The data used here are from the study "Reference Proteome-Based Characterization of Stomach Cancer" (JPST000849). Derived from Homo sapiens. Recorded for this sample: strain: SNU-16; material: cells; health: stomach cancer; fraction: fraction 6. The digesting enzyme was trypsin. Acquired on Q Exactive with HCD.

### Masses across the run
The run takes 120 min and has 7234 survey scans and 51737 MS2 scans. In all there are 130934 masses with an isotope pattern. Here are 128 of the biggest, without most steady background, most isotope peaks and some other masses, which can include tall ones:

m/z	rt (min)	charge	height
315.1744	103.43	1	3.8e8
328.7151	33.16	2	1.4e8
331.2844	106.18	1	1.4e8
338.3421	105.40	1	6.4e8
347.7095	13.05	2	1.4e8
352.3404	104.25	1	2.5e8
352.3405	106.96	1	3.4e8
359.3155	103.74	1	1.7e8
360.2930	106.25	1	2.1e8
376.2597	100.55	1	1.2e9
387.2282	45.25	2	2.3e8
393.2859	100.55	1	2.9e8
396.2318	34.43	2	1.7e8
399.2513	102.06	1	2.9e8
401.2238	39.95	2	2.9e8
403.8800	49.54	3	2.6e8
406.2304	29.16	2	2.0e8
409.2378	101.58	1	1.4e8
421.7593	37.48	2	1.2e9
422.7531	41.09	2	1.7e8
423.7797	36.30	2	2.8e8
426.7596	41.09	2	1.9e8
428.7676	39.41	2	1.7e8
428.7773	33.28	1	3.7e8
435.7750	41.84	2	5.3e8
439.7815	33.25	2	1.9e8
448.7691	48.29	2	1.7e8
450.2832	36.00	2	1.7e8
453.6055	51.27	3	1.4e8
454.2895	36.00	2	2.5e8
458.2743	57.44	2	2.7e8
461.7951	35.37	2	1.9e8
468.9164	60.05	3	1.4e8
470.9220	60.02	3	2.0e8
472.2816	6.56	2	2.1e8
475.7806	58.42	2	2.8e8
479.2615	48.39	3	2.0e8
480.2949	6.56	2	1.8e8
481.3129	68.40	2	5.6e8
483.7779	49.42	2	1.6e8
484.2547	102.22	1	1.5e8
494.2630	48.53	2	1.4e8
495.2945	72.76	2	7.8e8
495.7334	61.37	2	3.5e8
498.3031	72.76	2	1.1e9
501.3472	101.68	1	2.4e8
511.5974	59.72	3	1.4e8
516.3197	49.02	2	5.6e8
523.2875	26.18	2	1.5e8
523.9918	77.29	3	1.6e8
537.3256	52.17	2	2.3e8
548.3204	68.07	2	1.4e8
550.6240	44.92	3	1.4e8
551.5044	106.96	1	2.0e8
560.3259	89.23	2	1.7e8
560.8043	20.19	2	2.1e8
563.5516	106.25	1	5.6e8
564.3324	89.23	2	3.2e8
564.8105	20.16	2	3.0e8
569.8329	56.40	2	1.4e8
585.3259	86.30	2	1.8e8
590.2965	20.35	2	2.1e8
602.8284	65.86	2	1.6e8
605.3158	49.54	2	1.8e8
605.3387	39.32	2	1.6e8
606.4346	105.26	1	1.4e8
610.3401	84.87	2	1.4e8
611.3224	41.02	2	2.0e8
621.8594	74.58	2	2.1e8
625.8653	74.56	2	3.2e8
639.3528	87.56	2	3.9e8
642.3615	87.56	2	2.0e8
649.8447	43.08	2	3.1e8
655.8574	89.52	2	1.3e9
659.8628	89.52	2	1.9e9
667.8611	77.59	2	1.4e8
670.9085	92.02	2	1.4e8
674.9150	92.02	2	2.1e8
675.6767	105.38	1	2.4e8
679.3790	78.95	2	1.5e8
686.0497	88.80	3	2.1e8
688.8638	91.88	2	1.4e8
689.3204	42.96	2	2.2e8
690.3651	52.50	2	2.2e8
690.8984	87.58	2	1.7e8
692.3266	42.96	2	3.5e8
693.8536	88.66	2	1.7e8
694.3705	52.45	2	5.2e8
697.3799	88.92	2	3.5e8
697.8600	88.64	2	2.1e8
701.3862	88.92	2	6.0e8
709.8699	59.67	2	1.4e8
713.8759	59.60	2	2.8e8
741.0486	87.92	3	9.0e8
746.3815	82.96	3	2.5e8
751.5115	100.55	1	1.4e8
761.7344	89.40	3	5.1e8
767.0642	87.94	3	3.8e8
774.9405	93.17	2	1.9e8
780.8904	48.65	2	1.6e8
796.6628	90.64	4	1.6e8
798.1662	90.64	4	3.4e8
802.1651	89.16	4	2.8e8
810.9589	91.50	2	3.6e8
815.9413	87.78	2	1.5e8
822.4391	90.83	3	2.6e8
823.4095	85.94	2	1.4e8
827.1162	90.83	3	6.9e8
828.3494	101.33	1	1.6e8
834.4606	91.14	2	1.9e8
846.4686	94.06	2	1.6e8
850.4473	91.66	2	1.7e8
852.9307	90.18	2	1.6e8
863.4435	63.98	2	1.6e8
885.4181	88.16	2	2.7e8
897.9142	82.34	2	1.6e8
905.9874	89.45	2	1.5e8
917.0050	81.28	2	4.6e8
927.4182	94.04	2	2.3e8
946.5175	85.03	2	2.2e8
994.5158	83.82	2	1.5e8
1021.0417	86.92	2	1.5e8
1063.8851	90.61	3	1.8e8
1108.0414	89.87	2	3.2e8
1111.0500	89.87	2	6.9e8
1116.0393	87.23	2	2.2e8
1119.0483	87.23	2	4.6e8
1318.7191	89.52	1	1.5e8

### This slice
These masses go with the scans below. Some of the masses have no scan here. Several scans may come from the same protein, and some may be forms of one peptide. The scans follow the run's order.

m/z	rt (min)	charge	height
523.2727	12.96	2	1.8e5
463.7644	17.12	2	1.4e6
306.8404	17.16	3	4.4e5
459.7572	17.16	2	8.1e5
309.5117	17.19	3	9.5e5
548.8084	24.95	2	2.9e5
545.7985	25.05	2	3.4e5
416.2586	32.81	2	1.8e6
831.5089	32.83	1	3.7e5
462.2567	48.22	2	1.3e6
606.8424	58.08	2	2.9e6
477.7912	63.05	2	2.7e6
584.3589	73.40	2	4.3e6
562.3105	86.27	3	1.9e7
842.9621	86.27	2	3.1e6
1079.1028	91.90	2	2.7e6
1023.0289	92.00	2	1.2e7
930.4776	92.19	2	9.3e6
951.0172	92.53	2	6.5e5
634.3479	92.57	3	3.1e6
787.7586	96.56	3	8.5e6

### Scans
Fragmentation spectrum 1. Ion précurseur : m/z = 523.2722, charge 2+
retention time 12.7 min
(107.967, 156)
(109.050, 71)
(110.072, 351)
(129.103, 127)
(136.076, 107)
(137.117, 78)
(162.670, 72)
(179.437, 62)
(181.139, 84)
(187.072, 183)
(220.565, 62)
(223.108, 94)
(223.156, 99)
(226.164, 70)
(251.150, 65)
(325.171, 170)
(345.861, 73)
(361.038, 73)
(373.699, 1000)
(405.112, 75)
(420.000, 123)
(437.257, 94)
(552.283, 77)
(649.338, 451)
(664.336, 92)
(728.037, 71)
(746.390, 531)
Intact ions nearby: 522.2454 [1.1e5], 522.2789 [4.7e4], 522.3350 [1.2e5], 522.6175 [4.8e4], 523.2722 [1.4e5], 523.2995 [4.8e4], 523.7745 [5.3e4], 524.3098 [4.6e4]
Fragment annotation:
| m/z | ion |
|---|---|
| 181.139 | y1 |
| 437.257 | y3 |
| 552.283 | y4 |
| 649.338 | y5 |
| 325.171 | y5 2+ |
| 746.390 | y6 |
| 373.699 | y6 2+ |
| 187.072 | b2 |
Match: EGIPPDQQR[Label:13C(6)]
How sure: secure
Protein: Ubiquitin-ribosomal protein eL40 fusion protein (UBA52, P62987) (or a close relative)

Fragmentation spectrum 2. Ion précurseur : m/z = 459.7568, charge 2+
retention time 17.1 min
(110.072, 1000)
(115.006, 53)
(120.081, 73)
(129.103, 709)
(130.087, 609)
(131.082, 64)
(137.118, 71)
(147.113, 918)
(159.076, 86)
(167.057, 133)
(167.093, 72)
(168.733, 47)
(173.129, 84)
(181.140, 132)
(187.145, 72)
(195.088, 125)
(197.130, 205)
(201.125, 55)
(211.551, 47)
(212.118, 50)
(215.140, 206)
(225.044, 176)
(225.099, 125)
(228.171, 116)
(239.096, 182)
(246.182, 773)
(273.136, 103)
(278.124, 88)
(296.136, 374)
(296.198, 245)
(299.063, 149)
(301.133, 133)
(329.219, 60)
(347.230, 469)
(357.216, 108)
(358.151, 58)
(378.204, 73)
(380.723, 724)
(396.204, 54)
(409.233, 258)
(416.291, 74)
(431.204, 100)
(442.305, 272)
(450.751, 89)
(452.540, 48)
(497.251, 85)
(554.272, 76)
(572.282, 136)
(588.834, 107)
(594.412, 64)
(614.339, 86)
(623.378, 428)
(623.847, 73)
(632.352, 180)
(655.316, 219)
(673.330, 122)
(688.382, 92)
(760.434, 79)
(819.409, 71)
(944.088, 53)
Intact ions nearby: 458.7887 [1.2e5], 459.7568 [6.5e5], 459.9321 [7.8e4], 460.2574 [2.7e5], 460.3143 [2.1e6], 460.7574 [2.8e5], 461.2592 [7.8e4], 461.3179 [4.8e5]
Fragment annotation:
| m/z | ion |
|---|---|
| 147.113 | y1 |
| 246.182 | y2 |
| 347.230 | y3 |
| 623.378 | y5 |
| 760.434 | y6 |
| 380.723 | y6 2+ |
| 409.233 | y7 2+ |
| 159.076 | b2 |
| 296.136 | b3 |
| 572.282 | b5 |
| 673.330 | b6 |
| 129.103 | y1-H2O |
| 130.087 | y1-NH3 |
| 228.171 | y2-H2O |
| 329.219 | y3-H2O |
| 442.305 | y4-H2O |
| 278.124 | b3-H2O |
| 554.272 | b5-H2O |
| 655.316 | b6-H2O |
| 131.082 | a2 |
| 450.751 | parent-H2O 2+ |
| 167.093 | int. GH-CO |
| 173.129 | int. TV-CO |
| 187.145 | int. LT-CO |
| 195.088 | int. GH |
| 197.130 | int. LT-H2O |
| 201.125 | int. TV |
| 215.140 | int. LT |
| 358.151 | int. GHY |
| 378.204 | int. YLT |
| 110.072 | imm H |
Match: TGHYLTVK
How sure: secure
Protein: ATP-dependent RNA helicase DHX15 (DHX15, O43143)

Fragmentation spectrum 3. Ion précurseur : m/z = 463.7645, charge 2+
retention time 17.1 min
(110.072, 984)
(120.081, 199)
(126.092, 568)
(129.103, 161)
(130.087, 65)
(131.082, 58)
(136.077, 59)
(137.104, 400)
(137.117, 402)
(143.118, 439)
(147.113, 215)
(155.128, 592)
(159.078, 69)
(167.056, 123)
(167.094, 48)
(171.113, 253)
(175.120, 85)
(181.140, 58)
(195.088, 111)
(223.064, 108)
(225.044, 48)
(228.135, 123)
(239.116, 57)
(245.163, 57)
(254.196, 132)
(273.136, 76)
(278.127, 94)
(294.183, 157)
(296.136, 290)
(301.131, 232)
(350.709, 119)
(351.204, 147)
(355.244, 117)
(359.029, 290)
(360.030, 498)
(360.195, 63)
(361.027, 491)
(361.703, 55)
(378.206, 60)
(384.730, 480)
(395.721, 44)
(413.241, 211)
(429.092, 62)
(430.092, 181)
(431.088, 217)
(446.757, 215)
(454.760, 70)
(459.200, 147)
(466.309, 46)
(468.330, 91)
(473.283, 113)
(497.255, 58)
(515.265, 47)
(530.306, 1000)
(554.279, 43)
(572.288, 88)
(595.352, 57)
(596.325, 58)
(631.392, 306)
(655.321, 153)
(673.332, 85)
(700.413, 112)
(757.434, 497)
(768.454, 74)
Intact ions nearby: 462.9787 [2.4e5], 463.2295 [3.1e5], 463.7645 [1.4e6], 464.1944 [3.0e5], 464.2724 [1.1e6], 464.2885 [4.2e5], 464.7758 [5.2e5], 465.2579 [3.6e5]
Against scan 2, the neutral mass is about 8.02 Da heavier. The peaks in common include scan 2's b2, b3, b5 and b6. Shifted by that mass: scan 2's y1 to 155.128, y2 to 254.196, y3 to 355.244, y5 to 631.392, y6 to 768.454.
Fragment annotation:
| m/z | ion |
|---|---|
| 155.128 | y1 |
| 254.196 | y2 |
| 355.244 | y3 |
| 468.330 | y4 |
| 631.392 | y5 |
| 768.454 | y6 |
| 384.730 | y6 2+ |
| 413.241 | y7 2+ |
| 159.078 | b2 |
| 296.136 | b3 |
| 459.200 | b4 |
| 572.288 | b5 |
| 673.332 | b6 |
| 137.117 | y1-H2O |
| 278.127 | b3-H2O |
| 554.279 | b5-H2O |
| 655.321 | b6-H2O |
| 131.082 | a2 |
| 454.760 | parent-H2O 2+ |
| 360.195 | int. YLT-H2O |
| 378.206 | int. YLT |
| 515.265 | int. HYLT |
| 110.072 | imm H |
| 136.077 | imm Y |
Match: TGHYLTVK[Label:13C(6)15N(2)]
How sure: secure
Protein: ATP-dependent RNA helicase DHX15 (DHX15, O43143)

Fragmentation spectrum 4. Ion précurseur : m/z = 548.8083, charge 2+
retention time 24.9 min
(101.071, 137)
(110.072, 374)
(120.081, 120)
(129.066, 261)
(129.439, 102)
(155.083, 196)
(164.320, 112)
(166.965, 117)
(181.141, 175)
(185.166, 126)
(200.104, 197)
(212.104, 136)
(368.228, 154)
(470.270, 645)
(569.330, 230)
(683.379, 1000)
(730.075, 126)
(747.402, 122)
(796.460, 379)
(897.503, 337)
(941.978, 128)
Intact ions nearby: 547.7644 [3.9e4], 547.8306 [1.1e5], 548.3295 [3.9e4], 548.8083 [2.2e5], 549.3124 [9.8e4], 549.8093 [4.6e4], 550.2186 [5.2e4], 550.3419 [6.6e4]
Fragment annotation:
| m/z | ion |
|---|---|
| 181.141 | y1 |
| 470.270 | y4 |
| 569.330 | y5 |
| 683.379 | y6 |
| 796.460 | y7 |
| 897.503 | y8 |
| 129.066 | b2 |
| 200.104 | b3 |
| 101.071 | a2 |
Match: AGATLNVSTTR[Label:13C(6)]
How sure: secure
Protein: Ankyrin repeat domain-containing protein 10 (ANKRD10, Q9NXR5)

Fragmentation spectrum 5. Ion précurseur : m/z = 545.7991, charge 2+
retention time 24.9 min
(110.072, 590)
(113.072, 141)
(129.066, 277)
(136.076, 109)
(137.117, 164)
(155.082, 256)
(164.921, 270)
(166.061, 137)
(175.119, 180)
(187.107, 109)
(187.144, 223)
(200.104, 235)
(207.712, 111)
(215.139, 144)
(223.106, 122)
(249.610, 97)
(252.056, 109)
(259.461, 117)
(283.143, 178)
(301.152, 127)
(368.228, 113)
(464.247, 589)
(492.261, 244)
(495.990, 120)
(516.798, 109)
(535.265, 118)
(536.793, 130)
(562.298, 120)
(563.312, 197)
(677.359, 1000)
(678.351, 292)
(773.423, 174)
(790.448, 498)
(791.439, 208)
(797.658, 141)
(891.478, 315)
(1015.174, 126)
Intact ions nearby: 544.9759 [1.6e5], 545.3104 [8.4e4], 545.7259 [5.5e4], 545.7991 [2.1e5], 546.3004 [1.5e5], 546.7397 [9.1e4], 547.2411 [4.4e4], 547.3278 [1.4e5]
Compared with scan 4, this peptide measures about 6.02 Da lighter. The peaks in common include that scan's b2 and b3. Moved by the same mass: scan 4's y1 to 175.119, y4 to 464.247, y5 to 563.312, y6 to 677.359, y7 to 790.448.
Fragment annotation:
| m/z | ion |
|---|---|
| 175.119 | y1 |
| 464.247 | y4 |
| 563.312 | y5 |
| 677.359 | y6 |
| 790.448 | y7 |
| 129.066 | b2 |
| 200.104 | b3 |
| 301.152 | b4 |
| 773.423 | y7-NH3 |
| 283.143 | b4-H2O |
| 536.793 | parent-H2O 2+ |
| 187.107 | int. VS |
| 187.144 | int. TL-CO |
| 215.139 | int. TL |
Match: AGATLNVSTTR
How sure: secure
Protein: Ankyrin repeat domain-containing protein 10 (ANKRD10, Q9NXR5)

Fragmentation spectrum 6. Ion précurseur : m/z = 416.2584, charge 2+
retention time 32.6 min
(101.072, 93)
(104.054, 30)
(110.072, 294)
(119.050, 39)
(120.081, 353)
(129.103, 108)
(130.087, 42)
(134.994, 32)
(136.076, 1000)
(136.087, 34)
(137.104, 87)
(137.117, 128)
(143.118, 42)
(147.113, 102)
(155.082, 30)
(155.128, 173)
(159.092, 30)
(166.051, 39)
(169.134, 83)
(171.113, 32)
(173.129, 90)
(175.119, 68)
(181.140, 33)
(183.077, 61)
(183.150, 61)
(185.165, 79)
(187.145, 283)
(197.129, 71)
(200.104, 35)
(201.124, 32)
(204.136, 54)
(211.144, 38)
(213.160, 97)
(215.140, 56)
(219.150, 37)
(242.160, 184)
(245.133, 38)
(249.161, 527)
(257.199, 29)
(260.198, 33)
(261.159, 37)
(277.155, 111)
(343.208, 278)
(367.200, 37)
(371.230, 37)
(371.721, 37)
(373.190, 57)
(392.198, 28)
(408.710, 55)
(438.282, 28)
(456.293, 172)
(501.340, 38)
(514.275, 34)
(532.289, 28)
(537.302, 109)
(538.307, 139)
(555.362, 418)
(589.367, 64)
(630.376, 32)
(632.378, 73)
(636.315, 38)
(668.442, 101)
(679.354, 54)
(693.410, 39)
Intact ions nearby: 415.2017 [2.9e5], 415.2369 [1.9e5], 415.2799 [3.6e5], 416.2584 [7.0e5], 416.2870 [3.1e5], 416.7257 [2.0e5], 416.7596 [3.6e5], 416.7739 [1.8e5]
Fragment annotation:
| m/z | ion |
|---|---|
| 155.128 | y1 |
| 242.160 | y2 |
| 343.208 | y3 |
| 456.293 | y4 |
| 555.362 | y5 |
| 668.442 | y6 |
| 277.155 | b2 |
| 137.117 | y1-H2O |
| 438.282 | y4-H2O |
| 249.161 | a2 |
| 185.165 | int. IV-CO |
| 187.145 | int. LT-CO |
| 197.129 | int. LT-H2O |
| 213.160 | int. IV |
| 215.140 | int. LT |
| 136.076 | imm Y |
Match: YIVLTSK[Label:13C(6)15N(2)]
How sure: secure
Protein: Plasma alpha-L-fucosidase (FUCA2, Q9BTY2)

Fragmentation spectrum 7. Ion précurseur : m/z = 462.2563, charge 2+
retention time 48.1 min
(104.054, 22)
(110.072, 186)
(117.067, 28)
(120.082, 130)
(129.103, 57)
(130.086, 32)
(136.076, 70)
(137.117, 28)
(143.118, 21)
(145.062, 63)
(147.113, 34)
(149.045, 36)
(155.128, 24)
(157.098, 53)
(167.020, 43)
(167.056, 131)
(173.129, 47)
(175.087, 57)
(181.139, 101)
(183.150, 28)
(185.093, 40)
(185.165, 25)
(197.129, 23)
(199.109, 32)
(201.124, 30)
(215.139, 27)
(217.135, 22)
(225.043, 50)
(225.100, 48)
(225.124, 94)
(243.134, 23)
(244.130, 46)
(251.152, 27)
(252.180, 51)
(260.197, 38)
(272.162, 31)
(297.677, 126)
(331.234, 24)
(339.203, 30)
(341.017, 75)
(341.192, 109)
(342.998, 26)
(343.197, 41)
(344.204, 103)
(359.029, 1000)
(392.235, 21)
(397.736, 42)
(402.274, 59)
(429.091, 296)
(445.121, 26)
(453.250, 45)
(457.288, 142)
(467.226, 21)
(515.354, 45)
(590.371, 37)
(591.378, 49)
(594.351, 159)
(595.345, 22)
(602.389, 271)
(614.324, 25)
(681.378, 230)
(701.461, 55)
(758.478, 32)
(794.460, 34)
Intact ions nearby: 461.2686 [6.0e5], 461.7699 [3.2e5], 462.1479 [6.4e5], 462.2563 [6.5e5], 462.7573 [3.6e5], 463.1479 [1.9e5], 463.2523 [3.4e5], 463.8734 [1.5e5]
Fragment annotation:
| m/z | ion |
|---|---|
| 181.139 | y1 |
| 344.204 | y2 |
| 457.288 | y3 |
| 594.351 | y4 |
| 297.677 | y4 2+ |
| 681.378 | y5 |
| 341.192 | y5 2+ |
| 243.134 | b2 |
| 467.226 | b4 |
| 225.124 | b2-H2O |
| 215.139 | a2 |
| 453.250 | parent-H2O 2+ |
| 110.072 | imm H |
| 136.076 | imm Y |
Match: LESHLYR[Label:13C(6)]
How sure: probable
Runners-up: ELSHLYR[Label:13C(6)] (outside chance)
Protein: Bromodomain and PHD finger-containing protein 3 (BRPF3, Q9ULD4)

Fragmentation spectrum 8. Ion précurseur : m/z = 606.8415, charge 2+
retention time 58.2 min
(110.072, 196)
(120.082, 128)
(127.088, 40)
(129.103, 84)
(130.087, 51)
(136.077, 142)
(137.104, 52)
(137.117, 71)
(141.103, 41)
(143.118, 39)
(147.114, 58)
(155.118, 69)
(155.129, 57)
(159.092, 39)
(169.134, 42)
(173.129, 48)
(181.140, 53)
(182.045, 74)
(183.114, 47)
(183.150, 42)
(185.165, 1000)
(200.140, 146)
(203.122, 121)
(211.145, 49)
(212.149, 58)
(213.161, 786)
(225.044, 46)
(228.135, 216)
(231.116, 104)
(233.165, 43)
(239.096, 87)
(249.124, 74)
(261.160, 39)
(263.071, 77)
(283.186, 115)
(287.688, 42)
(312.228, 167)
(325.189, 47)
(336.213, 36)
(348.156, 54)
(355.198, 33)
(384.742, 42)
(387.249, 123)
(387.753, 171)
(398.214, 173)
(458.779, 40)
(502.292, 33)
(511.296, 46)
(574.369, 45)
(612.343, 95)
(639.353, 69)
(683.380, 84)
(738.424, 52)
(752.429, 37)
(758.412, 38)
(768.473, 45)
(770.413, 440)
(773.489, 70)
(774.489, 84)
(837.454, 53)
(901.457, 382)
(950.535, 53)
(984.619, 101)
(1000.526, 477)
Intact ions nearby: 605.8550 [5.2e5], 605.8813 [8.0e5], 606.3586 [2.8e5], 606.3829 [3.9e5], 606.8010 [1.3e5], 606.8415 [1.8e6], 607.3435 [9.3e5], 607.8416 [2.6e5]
Fragment annotation:
| m/z | ion |
|---|---|
| 155.129 | y1 |
| 212.149 | y2 |
| 283.186 | y3 |
| 398.214 | y4 |
| 511.296 | y5 |
| 612.343 | y6 |
| 683.380 | y7 |
| 770.413 | y8 |
| 901.457 | y9 |
| 1000.526 | y10 |
| 213.161 | b2 |
| 312.228 | b3 |
| 137.117 | y1-H2O |
| 185.165 | a2 |
| 203.122 | int. VM-CO |
| 231.116 | int. VM |
Match: VIVMSATLDAGK[Label:13C(6)15N(2)]
How sure: secure
Protein: ATP-dependent RNA helicase DHX15 (DHX15, O43143)

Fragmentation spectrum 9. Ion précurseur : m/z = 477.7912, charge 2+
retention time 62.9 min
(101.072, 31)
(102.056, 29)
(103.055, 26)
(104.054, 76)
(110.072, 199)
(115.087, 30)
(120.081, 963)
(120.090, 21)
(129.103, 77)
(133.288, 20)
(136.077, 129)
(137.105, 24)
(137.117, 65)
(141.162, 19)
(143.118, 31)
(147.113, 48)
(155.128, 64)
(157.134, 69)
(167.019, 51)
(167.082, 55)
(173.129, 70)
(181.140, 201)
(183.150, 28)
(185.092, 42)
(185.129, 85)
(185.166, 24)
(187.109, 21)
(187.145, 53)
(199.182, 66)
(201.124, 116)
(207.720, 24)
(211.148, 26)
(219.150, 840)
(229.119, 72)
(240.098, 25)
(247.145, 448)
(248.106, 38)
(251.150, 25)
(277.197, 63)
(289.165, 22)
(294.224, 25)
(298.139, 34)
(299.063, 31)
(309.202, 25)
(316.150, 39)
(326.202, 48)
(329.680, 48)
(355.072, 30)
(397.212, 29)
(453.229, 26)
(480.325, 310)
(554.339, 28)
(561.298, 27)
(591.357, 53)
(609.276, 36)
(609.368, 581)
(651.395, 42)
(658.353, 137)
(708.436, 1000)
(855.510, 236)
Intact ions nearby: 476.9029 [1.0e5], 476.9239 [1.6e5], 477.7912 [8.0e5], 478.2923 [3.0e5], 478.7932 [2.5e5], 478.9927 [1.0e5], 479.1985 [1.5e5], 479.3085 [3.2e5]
Fragment annotation:
| m/z | ion |
|---|---|
| 181.140 | y1 |
| 294.224 | y2 |
| 480.325 | y4 |
| 609.368 | y5 |
| 708.436 | y6 |
| 855.510 | y7 |
| 247.145 | b2 |
| 277.197 | y2-NH3 |
| 591.357 | y5-H2O |
| 219.150 | a2 |
| 187.109 | int. SV |
| 201.124 | int. VE-CO |
| 229.119 | int. VE |
| 298.139 | int. VES-H2O |
| 316.150 | int. VES |
| 102.056 | imm E |
| 120.081 | imm F |
Match: VFVESVLR[Label:13C(6)]
How sure: secure
Protein: V-type proton ATPase subunit C 1 (ATP6V1C1, P21283) (or a close relative)

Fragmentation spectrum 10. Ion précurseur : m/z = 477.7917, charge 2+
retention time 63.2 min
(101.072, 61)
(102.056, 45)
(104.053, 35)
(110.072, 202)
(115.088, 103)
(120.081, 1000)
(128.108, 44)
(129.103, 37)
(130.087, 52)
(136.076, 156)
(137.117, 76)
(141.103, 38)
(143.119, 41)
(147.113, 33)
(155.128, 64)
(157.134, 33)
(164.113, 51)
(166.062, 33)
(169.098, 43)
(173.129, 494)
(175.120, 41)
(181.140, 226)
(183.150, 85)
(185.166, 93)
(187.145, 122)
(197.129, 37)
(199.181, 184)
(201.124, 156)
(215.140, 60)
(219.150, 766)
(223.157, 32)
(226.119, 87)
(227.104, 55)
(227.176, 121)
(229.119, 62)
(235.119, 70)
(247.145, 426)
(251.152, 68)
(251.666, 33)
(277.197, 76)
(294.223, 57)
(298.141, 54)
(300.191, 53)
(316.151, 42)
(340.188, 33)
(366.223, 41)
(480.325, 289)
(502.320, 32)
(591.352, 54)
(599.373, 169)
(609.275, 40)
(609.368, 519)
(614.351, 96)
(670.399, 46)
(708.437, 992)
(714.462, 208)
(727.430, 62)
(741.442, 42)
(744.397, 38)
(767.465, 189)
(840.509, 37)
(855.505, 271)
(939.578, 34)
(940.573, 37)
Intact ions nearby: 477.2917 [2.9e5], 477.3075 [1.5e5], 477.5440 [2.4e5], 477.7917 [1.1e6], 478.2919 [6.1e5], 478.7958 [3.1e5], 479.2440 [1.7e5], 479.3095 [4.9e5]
Same precursor as scan 9 and at about the same time. Shared peaks include that scan's b2, y1, y2, y4, y5, y6 and y7.
Fragment annotation:
| m/z | ion |
|---|---|
| 181.140 | y1 |
| 294.223 | y2 |
| 480.325 | y4 |
| 609.368 | y5 |
| 708.437 | y6 |
| 855.505 | y7 |
| 247.145 | b2 |
| 164.113 | y1-NH3 |
| 277.197 | y2-NH3 |
| 591.352 | y5-H2O |
| 219.150 | a2 |
| 201.124 | int. VE-CO |
| 229.119 | int. VE |
| 298.141 | int. VES-H2O |
| 300.191 | int. SVL |
| 316.151 | int. VES |
| 102.056 | imm E |
| 120.081 | imm F |
Match: VFVESVLR[Label:13C(6)]
How sure: secure
Protein: V-type proton ATPase subunit C 1 (ATP6V1C1, P21283) (or a close relative)

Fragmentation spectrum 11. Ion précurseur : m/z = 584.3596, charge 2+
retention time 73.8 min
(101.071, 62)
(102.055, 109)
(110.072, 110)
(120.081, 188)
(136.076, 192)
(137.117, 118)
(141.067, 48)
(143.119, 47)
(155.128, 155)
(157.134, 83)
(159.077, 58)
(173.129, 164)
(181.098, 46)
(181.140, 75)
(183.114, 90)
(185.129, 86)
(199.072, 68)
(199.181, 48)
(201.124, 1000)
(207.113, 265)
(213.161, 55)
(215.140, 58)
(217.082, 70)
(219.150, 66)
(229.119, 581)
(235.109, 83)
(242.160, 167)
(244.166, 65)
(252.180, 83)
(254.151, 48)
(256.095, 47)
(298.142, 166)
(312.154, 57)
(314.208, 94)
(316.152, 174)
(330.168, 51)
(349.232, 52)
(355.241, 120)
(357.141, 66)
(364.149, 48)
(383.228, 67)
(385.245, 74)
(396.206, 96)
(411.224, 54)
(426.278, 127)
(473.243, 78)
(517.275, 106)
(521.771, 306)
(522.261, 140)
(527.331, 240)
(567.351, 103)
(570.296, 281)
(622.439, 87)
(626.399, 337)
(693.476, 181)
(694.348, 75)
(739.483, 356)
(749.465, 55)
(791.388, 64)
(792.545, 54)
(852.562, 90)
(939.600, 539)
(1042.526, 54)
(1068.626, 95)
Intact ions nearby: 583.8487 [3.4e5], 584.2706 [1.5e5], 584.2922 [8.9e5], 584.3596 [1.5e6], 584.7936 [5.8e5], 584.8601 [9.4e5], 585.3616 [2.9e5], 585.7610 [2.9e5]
Fragment annotation:
| m/z | ion |
|---|---|
| 155.128 | y1 |
| 242.160 | y2 |
| 355.241 | y3 |
| 426.278 | y4 |
| 527.331 | y5 |
| 626.399 | y6 |
| 739.483 | y7 |
| 852.562 | y8 |
| 939.600 | y9 |
| 229.119 | b2 |
| 316.152 | b3 |
| 137.117 | y1-H2O |
| 298.142 | b3-H2O |
| 411.224 | b4-H2O |
| 201.124 | a2 |
| 157.134 | int. AI-CO |
| 185.129 | int. AI |
| 199.072 | int. ES-H2O |
| 213.161 | int. LV |
| 217.082 | int. ES |
| 312.154 | int. ESL-H2O |
| 314.208 | int. SLL |
| 330.168 | int. ESL |
| 385.245 | int. LVTA |
| 102.055 | imm E |
Match: VESLLVTAISK[Label:13C(6)15N(2)]
How sure: secure
Protein: ATP-dependent RNA helicase DHX15 (DHX15, O43143)

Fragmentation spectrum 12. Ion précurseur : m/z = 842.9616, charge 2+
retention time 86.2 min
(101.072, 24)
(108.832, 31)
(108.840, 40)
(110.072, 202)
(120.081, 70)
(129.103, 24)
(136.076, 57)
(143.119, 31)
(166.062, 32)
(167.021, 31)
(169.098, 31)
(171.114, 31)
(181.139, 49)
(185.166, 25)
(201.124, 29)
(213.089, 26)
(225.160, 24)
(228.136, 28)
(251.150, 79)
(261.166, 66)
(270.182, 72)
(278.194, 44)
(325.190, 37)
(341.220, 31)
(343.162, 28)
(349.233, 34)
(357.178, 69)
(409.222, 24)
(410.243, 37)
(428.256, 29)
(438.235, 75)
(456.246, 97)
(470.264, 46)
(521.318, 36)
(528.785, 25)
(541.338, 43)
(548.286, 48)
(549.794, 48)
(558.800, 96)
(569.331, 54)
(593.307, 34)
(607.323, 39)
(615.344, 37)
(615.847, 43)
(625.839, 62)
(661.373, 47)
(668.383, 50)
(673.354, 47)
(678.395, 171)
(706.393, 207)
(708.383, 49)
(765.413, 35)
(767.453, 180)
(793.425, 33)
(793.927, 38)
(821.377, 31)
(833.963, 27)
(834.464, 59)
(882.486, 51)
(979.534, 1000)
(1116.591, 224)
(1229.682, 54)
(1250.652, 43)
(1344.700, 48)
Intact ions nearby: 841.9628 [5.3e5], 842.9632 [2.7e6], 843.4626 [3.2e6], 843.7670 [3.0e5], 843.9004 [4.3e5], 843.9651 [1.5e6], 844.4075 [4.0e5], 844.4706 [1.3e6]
Fragment annotation:
| m/z | ion |
|---|---|
| 181.139 | y1 |
| 278.194 | y2 |
| 349.233 | y3 |
| 521.318 | y5 |
| 668.383 | y6 |
| 767.453 | y7 |
| 882.486 | y8 |
| 979.534 | y9 |
| 1116.591 | y10 |
| 558.800 | y10 2+ |
| 1229.682 | y11 |
| 615.344 | y11 2+ |
| 1344.700 | y12 |
| 708.383 | y13 2+ |
| 793.425 | y15 2+ |
| 270.182 | b3 |
| 341.220 | b4 |
| 456.246 | b5 |
| 569.331 | b6 |
| 706.393 | b7 |
| 261.166 | y2-NH3 |
| 549.794 | y10-H2O 2+ |
| 438.235 | b5-H2O |
| 129.103 | a2 |
| 541.338 | a6 |
| 678.395 | a7 |
| 833.963 | parent-H2O 2+ |
| 143.119 | int. GL-CO |
| 169.098 | int. AP |
| 171.114 | int. GL |
| 213.089 | int. PD |
| 251.150 | int. LH |
| 357.178 | int. GLAD |
| 110.072 | imm H |
| 120.081 | imm F |
| 615.847 | y11 2+ isotope |
| 793.927 | y15 2+ isotope |
Match: VGLADLHPDVFATAPR[Label:13C(6)]
How sure: secure
Protein: Large ribosomal subunit protein uL4m (MRPL4, Q9BYD3)

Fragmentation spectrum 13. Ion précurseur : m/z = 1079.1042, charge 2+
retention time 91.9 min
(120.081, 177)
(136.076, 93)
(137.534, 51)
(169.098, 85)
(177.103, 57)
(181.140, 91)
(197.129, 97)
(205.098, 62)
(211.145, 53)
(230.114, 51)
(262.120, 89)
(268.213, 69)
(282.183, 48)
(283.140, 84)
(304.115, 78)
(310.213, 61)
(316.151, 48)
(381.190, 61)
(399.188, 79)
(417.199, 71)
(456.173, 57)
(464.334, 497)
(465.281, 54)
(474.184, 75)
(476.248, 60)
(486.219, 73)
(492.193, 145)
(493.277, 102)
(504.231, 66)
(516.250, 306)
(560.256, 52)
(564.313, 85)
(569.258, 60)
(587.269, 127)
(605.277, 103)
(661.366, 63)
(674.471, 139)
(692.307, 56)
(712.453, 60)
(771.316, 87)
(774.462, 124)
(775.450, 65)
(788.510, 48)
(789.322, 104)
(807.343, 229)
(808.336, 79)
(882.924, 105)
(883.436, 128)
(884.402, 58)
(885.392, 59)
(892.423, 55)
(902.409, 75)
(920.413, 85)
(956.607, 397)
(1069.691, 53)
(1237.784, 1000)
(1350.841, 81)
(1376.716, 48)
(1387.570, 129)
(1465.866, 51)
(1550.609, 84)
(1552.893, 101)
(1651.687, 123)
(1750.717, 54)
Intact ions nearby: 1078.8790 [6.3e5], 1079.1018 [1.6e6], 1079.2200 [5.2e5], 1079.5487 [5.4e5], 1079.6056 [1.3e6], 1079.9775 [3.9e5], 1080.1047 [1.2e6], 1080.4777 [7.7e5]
Fragment annotation:
| m/z | ion |
|---|---|
| 268.213 | y2 |
| 464.334 | y4 |
| 674.471 | y6 |
| 788.510 | y7 |
| 956.607 | y9 |
| 1069.691 | y10 |
| 1237.784 | y12 |
| 1350.841 | y13 |
| 1465.866 | y14 |
| 1552.893 | y15 |
| 492.193 | b5 |
| 605.277 | b6 |
| 692.307 | b7 |
| 807.343 | b8 |
| 920.413 | b9 |
| 474.184 | b5-H2O |
| 587.269 | b6-H2O |
| 789.322 | b8-H2O |
| 902.409 | b9-H2O |
| 892.423 | a9 |
| 169.098 | int. PA |
| 197.129 | int. PV |
| 211.145 | int. IP |
| 282.183 | int. IPA |
| 283.140 | int. PAN |
| 304.115 | int. STD |
| 310.213 | int. IPV |
| 316.151 | int. DLS |
| 417.199 | int. STDL |
| 493.277 | int. PANPI |
| 564.313 | int. PALPAN |
Match: TSSTDLSDIPALPANPIPVIK[Label:13C(6)15N(2)]
How sure: secure
Protein: Poly(A) polymerase alpha (PAPOLA, P51003)

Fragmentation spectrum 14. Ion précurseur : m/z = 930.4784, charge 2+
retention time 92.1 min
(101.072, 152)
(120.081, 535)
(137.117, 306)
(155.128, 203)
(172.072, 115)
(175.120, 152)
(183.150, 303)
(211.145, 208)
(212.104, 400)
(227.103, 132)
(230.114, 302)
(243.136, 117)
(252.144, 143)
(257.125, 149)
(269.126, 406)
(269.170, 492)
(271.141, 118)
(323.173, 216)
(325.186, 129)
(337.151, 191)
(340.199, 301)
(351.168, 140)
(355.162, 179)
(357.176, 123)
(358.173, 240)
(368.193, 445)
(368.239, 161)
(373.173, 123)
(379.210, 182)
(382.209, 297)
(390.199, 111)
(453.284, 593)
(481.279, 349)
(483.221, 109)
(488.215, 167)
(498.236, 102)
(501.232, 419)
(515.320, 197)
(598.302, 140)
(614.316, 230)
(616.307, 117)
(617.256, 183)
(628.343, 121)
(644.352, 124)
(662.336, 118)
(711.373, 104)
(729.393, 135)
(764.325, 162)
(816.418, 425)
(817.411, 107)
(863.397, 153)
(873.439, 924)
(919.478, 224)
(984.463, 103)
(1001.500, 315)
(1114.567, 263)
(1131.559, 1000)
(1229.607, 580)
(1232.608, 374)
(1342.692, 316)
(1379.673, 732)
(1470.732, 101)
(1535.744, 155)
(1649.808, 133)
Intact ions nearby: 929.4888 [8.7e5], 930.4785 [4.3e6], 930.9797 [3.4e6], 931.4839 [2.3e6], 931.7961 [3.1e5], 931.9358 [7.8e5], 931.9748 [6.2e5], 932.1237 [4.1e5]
Fragment annotation:
| m/z | ion |
|---|---|
| 155.128 | y1 |
| 269.170 | y2 |
| 368.239 | y3 |
| 644.352 | y5 |
| 919.478 | y7 |
| 1131.559 | y9 |
| 1232.608 | y10 |
| 1379.673 | y11 |
| 1649.808 | y14 |
| 211.145 | b2 |
| 325.186 | b3 |
| 382.209 | b4 |
| 481.279 | b5 |
| 628.343 | b6 |
| 729.393 | b7 |
| 137.117 | y1-H2O |
| 252.144 | y2-NH3 |
| 183.150 | a2 |
| 453.284 | a5 |
| 269.126 | int. PNG |
| 271.141 | int. NGV |
| 368.193 | int. PNGV |
| 488.215 | int. PDFQ |
| 616.307 | int. PNGVFT |
| 617.256 | int. PDFQE |
| 764.325 | int. PDFQEF |
| 101.072 | imm Q |
| 120.081 | imm F |
Match: LPNGVFTPDFQEFVNK[Label:13C(6)15N(2)]
How sure: secure
Protein: Dual specificity mitogen-activated protein kinase kinase 2 (MAP2K2, P36507)

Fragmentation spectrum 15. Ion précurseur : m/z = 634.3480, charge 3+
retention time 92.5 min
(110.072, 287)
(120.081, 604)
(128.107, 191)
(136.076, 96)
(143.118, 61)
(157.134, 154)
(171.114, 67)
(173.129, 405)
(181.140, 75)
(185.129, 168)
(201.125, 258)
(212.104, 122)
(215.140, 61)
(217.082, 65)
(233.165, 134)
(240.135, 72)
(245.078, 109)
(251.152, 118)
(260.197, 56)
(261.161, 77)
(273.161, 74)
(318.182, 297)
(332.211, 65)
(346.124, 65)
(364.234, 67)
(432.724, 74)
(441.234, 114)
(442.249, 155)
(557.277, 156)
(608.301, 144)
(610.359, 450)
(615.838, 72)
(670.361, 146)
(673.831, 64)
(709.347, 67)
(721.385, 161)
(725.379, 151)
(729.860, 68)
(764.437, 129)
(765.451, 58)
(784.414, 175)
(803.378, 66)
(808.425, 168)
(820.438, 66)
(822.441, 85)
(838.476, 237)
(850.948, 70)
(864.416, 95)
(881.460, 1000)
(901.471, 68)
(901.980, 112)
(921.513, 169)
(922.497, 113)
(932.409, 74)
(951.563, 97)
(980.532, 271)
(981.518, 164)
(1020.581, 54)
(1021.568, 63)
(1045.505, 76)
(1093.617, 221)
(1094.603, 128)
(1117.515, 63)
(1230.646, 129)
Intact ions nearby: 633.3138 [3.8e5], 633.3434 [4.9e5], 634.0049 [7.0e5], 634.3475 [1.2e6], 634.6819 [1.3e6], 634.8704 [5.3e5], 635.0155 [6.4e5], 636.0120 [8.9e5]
Fragment annotation:
| m/z | ion |
|---|---|
| 181.140 | y1 |
| 442.249 | y3 |
| 557.277 | y4 |
| 670.361 | y5 |
| 784.414 | y6 |
| 881.460 | y7 |
| 441.234 | y7 2+ |
| 980.532 | y8 |
| 1093.617 | y9 |
| 1230.646 | y10 |
| 615.838 | y10 2+ |
| 850.948 | y14 2+ |
| 901.471 | y15 2+ |
| 201.125 | b2 |
| 808.425 | b7 |
| 921.513 | b8 |
| 1020.581 | b9 |
| 864.416 | y7-NH3 |
| 432.724 | y7-NH3 2+ |
| 721.385 | b13-H2O 2+ |
| 173.129 | a2 |
| 212.104 | int. PN |
| 217.082 | int. TD |
| 245.078 | int. DE |
| 251.152 | int. LH |
| 346.124 | int. TDE |
| 364.234 | int. ILH |
| 110.072 | imm H |
| 120.081 | imm F |
| 901.980 | y15 2+ isotope |
Match: VTDEILHLVPNIDNFR[Label:13C(6)]
How sure: secure
Protein: Poly(A) polymerase alpha (PAPOLA, P51003) (or a close relative)

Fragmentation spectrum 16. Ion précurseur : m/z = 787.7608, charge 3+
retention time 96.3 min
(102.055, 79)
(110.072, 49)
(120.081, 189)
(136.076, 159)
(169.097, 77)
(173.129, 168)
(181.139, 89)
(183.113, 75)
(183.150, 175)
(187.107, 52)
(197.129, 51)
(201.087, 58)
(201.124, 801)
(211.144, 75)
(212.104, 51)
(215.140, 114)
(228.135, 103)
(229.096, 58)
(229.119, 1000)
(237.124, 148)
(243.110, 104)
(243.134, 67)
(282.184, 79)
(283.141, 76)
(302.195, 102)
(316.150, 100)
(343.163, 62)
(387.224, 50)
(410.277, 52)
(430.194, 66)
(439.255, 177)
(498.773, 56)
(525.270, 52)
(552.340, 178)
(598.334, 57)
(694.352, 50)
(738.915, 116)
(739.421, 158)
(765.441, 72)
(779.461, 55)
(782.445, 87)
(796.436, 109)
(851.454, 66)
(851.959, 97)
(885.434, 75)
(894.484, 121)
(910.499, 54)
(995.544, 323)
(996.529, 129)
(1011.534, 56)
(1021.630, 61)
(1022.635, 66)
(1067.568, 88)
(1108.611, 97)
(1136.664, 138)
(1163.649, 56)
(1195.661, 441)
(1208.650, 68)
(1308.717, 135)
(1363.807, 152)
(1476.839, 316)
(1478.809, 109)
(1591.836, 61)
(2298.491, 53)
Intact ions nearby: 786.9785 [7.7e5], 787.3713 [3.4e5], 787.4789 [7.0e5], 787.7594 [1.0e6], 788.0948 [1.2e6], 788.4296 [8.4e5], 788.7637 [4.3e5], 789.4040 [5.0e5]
Fragment annotation:
| m/z | ion |
|---|---|
| 302.195 | y2 |
| 439.255 | y3 |
| 552.340 | y4 |
| 765.441 | y6 |
| 894.484 | y7 |
| 995.544 | y8 |
| 1108.611 | y9 |
| 1195.661 | y10 |
| 598.334 | y10 2+ |
| 1476.839 | y13 |
| 738.915 | y13 2+ |
| 229.119 | b2 |
| 885.434 | b8 |
| 851.454 | y15-NH3 2+ |
| 201.124 | a2 |
| 169.097 | int. PA |
| 197.129 | int. IT-H2O |
| 212.104 | int. NP |
| 215.140 | int. IT |
| 228.135 | int. VQ |
| 243.110 | int. QN |
| 243.134 | int. EL |
| 282.184 | int. PAI |
| 283.141 | int. NPA |
| 316.150 | int. LSD |
| 343.163 | int. DVQ |
| 430.194 | int. SDVQ |
| 102.055 | imm E |
| 110.072 | imm H |
| 120.081 | imm F |
| 739.421 | y13 2+ isotope |
| 851.959 | y15-NH3 2+ isotope |
Match: VELSDVQNPAISITENVLHFK[Label:13C(6)15N(2)]
How sure: secure
Protein: Very-long-chain (3R)-3-hydroxyacyl-CoA dehydratase 3 (HACD3, Q9P035)

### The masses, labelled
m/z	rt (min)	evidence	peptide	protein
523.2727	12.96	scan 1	EGIPPDQQR[Label:13C(6)]	UBA52 (or a close relative)
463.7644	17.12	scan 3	TGHYLTVK[Label:13C(6)15N(2)]	DHX15
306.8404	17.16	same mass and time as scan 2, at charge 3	TGHYLTVK	DHX15
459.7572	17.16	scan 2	TGHYLTVK	DHX15
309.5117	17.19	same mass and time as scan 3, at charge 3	TGHYLTVK[Label:13C(6)15N(2)]	DHX15
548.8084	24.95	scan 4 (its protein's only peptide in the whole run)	AGATLNVSTTR[Label:13C(6)]	ANKRD10 (rests on one peptide)
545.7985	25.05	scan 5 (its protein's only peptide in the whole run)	AGATLNVSTTR	ANKRD10 (rests on one peptide)
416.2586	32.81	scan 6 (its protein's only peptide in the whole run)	YIVLTSK[Label:13C(6)15N(2)]	FUCA2 (rests on one peptide)
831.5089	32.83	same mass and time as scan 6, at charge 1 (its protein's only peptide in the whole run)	YIVLTSK[Label:13C(6)15N(2)]	FUCA2 (rests on one peptide)
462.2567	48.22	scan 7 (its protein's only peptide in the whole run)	LESHLYR[Label:13C(6)]	BRPF3 (rests on one peptide)
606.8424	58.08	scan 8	VIVMSATLDAGK[Label:13C(6)15N(2)]	DHX15
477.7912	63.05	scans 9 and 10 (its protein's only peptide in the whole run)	VFVESVLR[Label:13C(6)]	ATP6V1C1 (or a close relative) (rests on one peptide)
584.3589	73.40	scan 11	VESLLVTAISK[Label:13C(6)15N(2)]	DHX15
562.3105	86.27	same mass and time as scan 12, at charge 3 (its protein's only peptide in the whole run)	VGLADLHPDVFATAPR[Label:13C(6)]	MRPL4 (rests on one peptide)
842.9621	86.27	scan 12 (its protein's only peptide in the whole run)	VGLADLHPDVFATAPR[Label:13C(6)]	MRPL4 (rests on one peptide)
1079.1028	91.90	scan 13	TSSTDLSDIPALPANPIPVIK[Label:13C(6)15N(2)]	PAPOLA
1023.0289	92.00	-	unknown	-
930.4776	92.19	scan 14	LPNGVFTPDFQEFVNK[Label:13C(6)15N(2)]	MAP2K2
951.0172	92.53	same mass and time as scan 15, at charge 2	VTDEILHLVPNIDNFR[Label:13C(6)]	PAPOLA (or a close relative)
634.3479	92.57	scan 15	VTDEILHLVPNIDNFR[Label:13C(6)]	PAPOLA (or a close relative)
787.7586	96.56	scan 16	VELSDVQNPAISITENVLHFK[Label:13C(6)15N(2)]	HACD3

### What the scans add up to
- Scans 2, 3, 8 and 11: 3 peptides of ATP-dependent RNA helicase DHX15 (DHX15, O43143). These scans cover residues 288-299, 453-463 and 707-714 of its 795 residues.
- Scans 13 and 15: 2 peptides of Poly(A) polymerase alpha (PAPOLA, P51003). These scans cover residues 206-221 and 716-736 of its 745 residues. 1 of the peptides could also come from a close relative.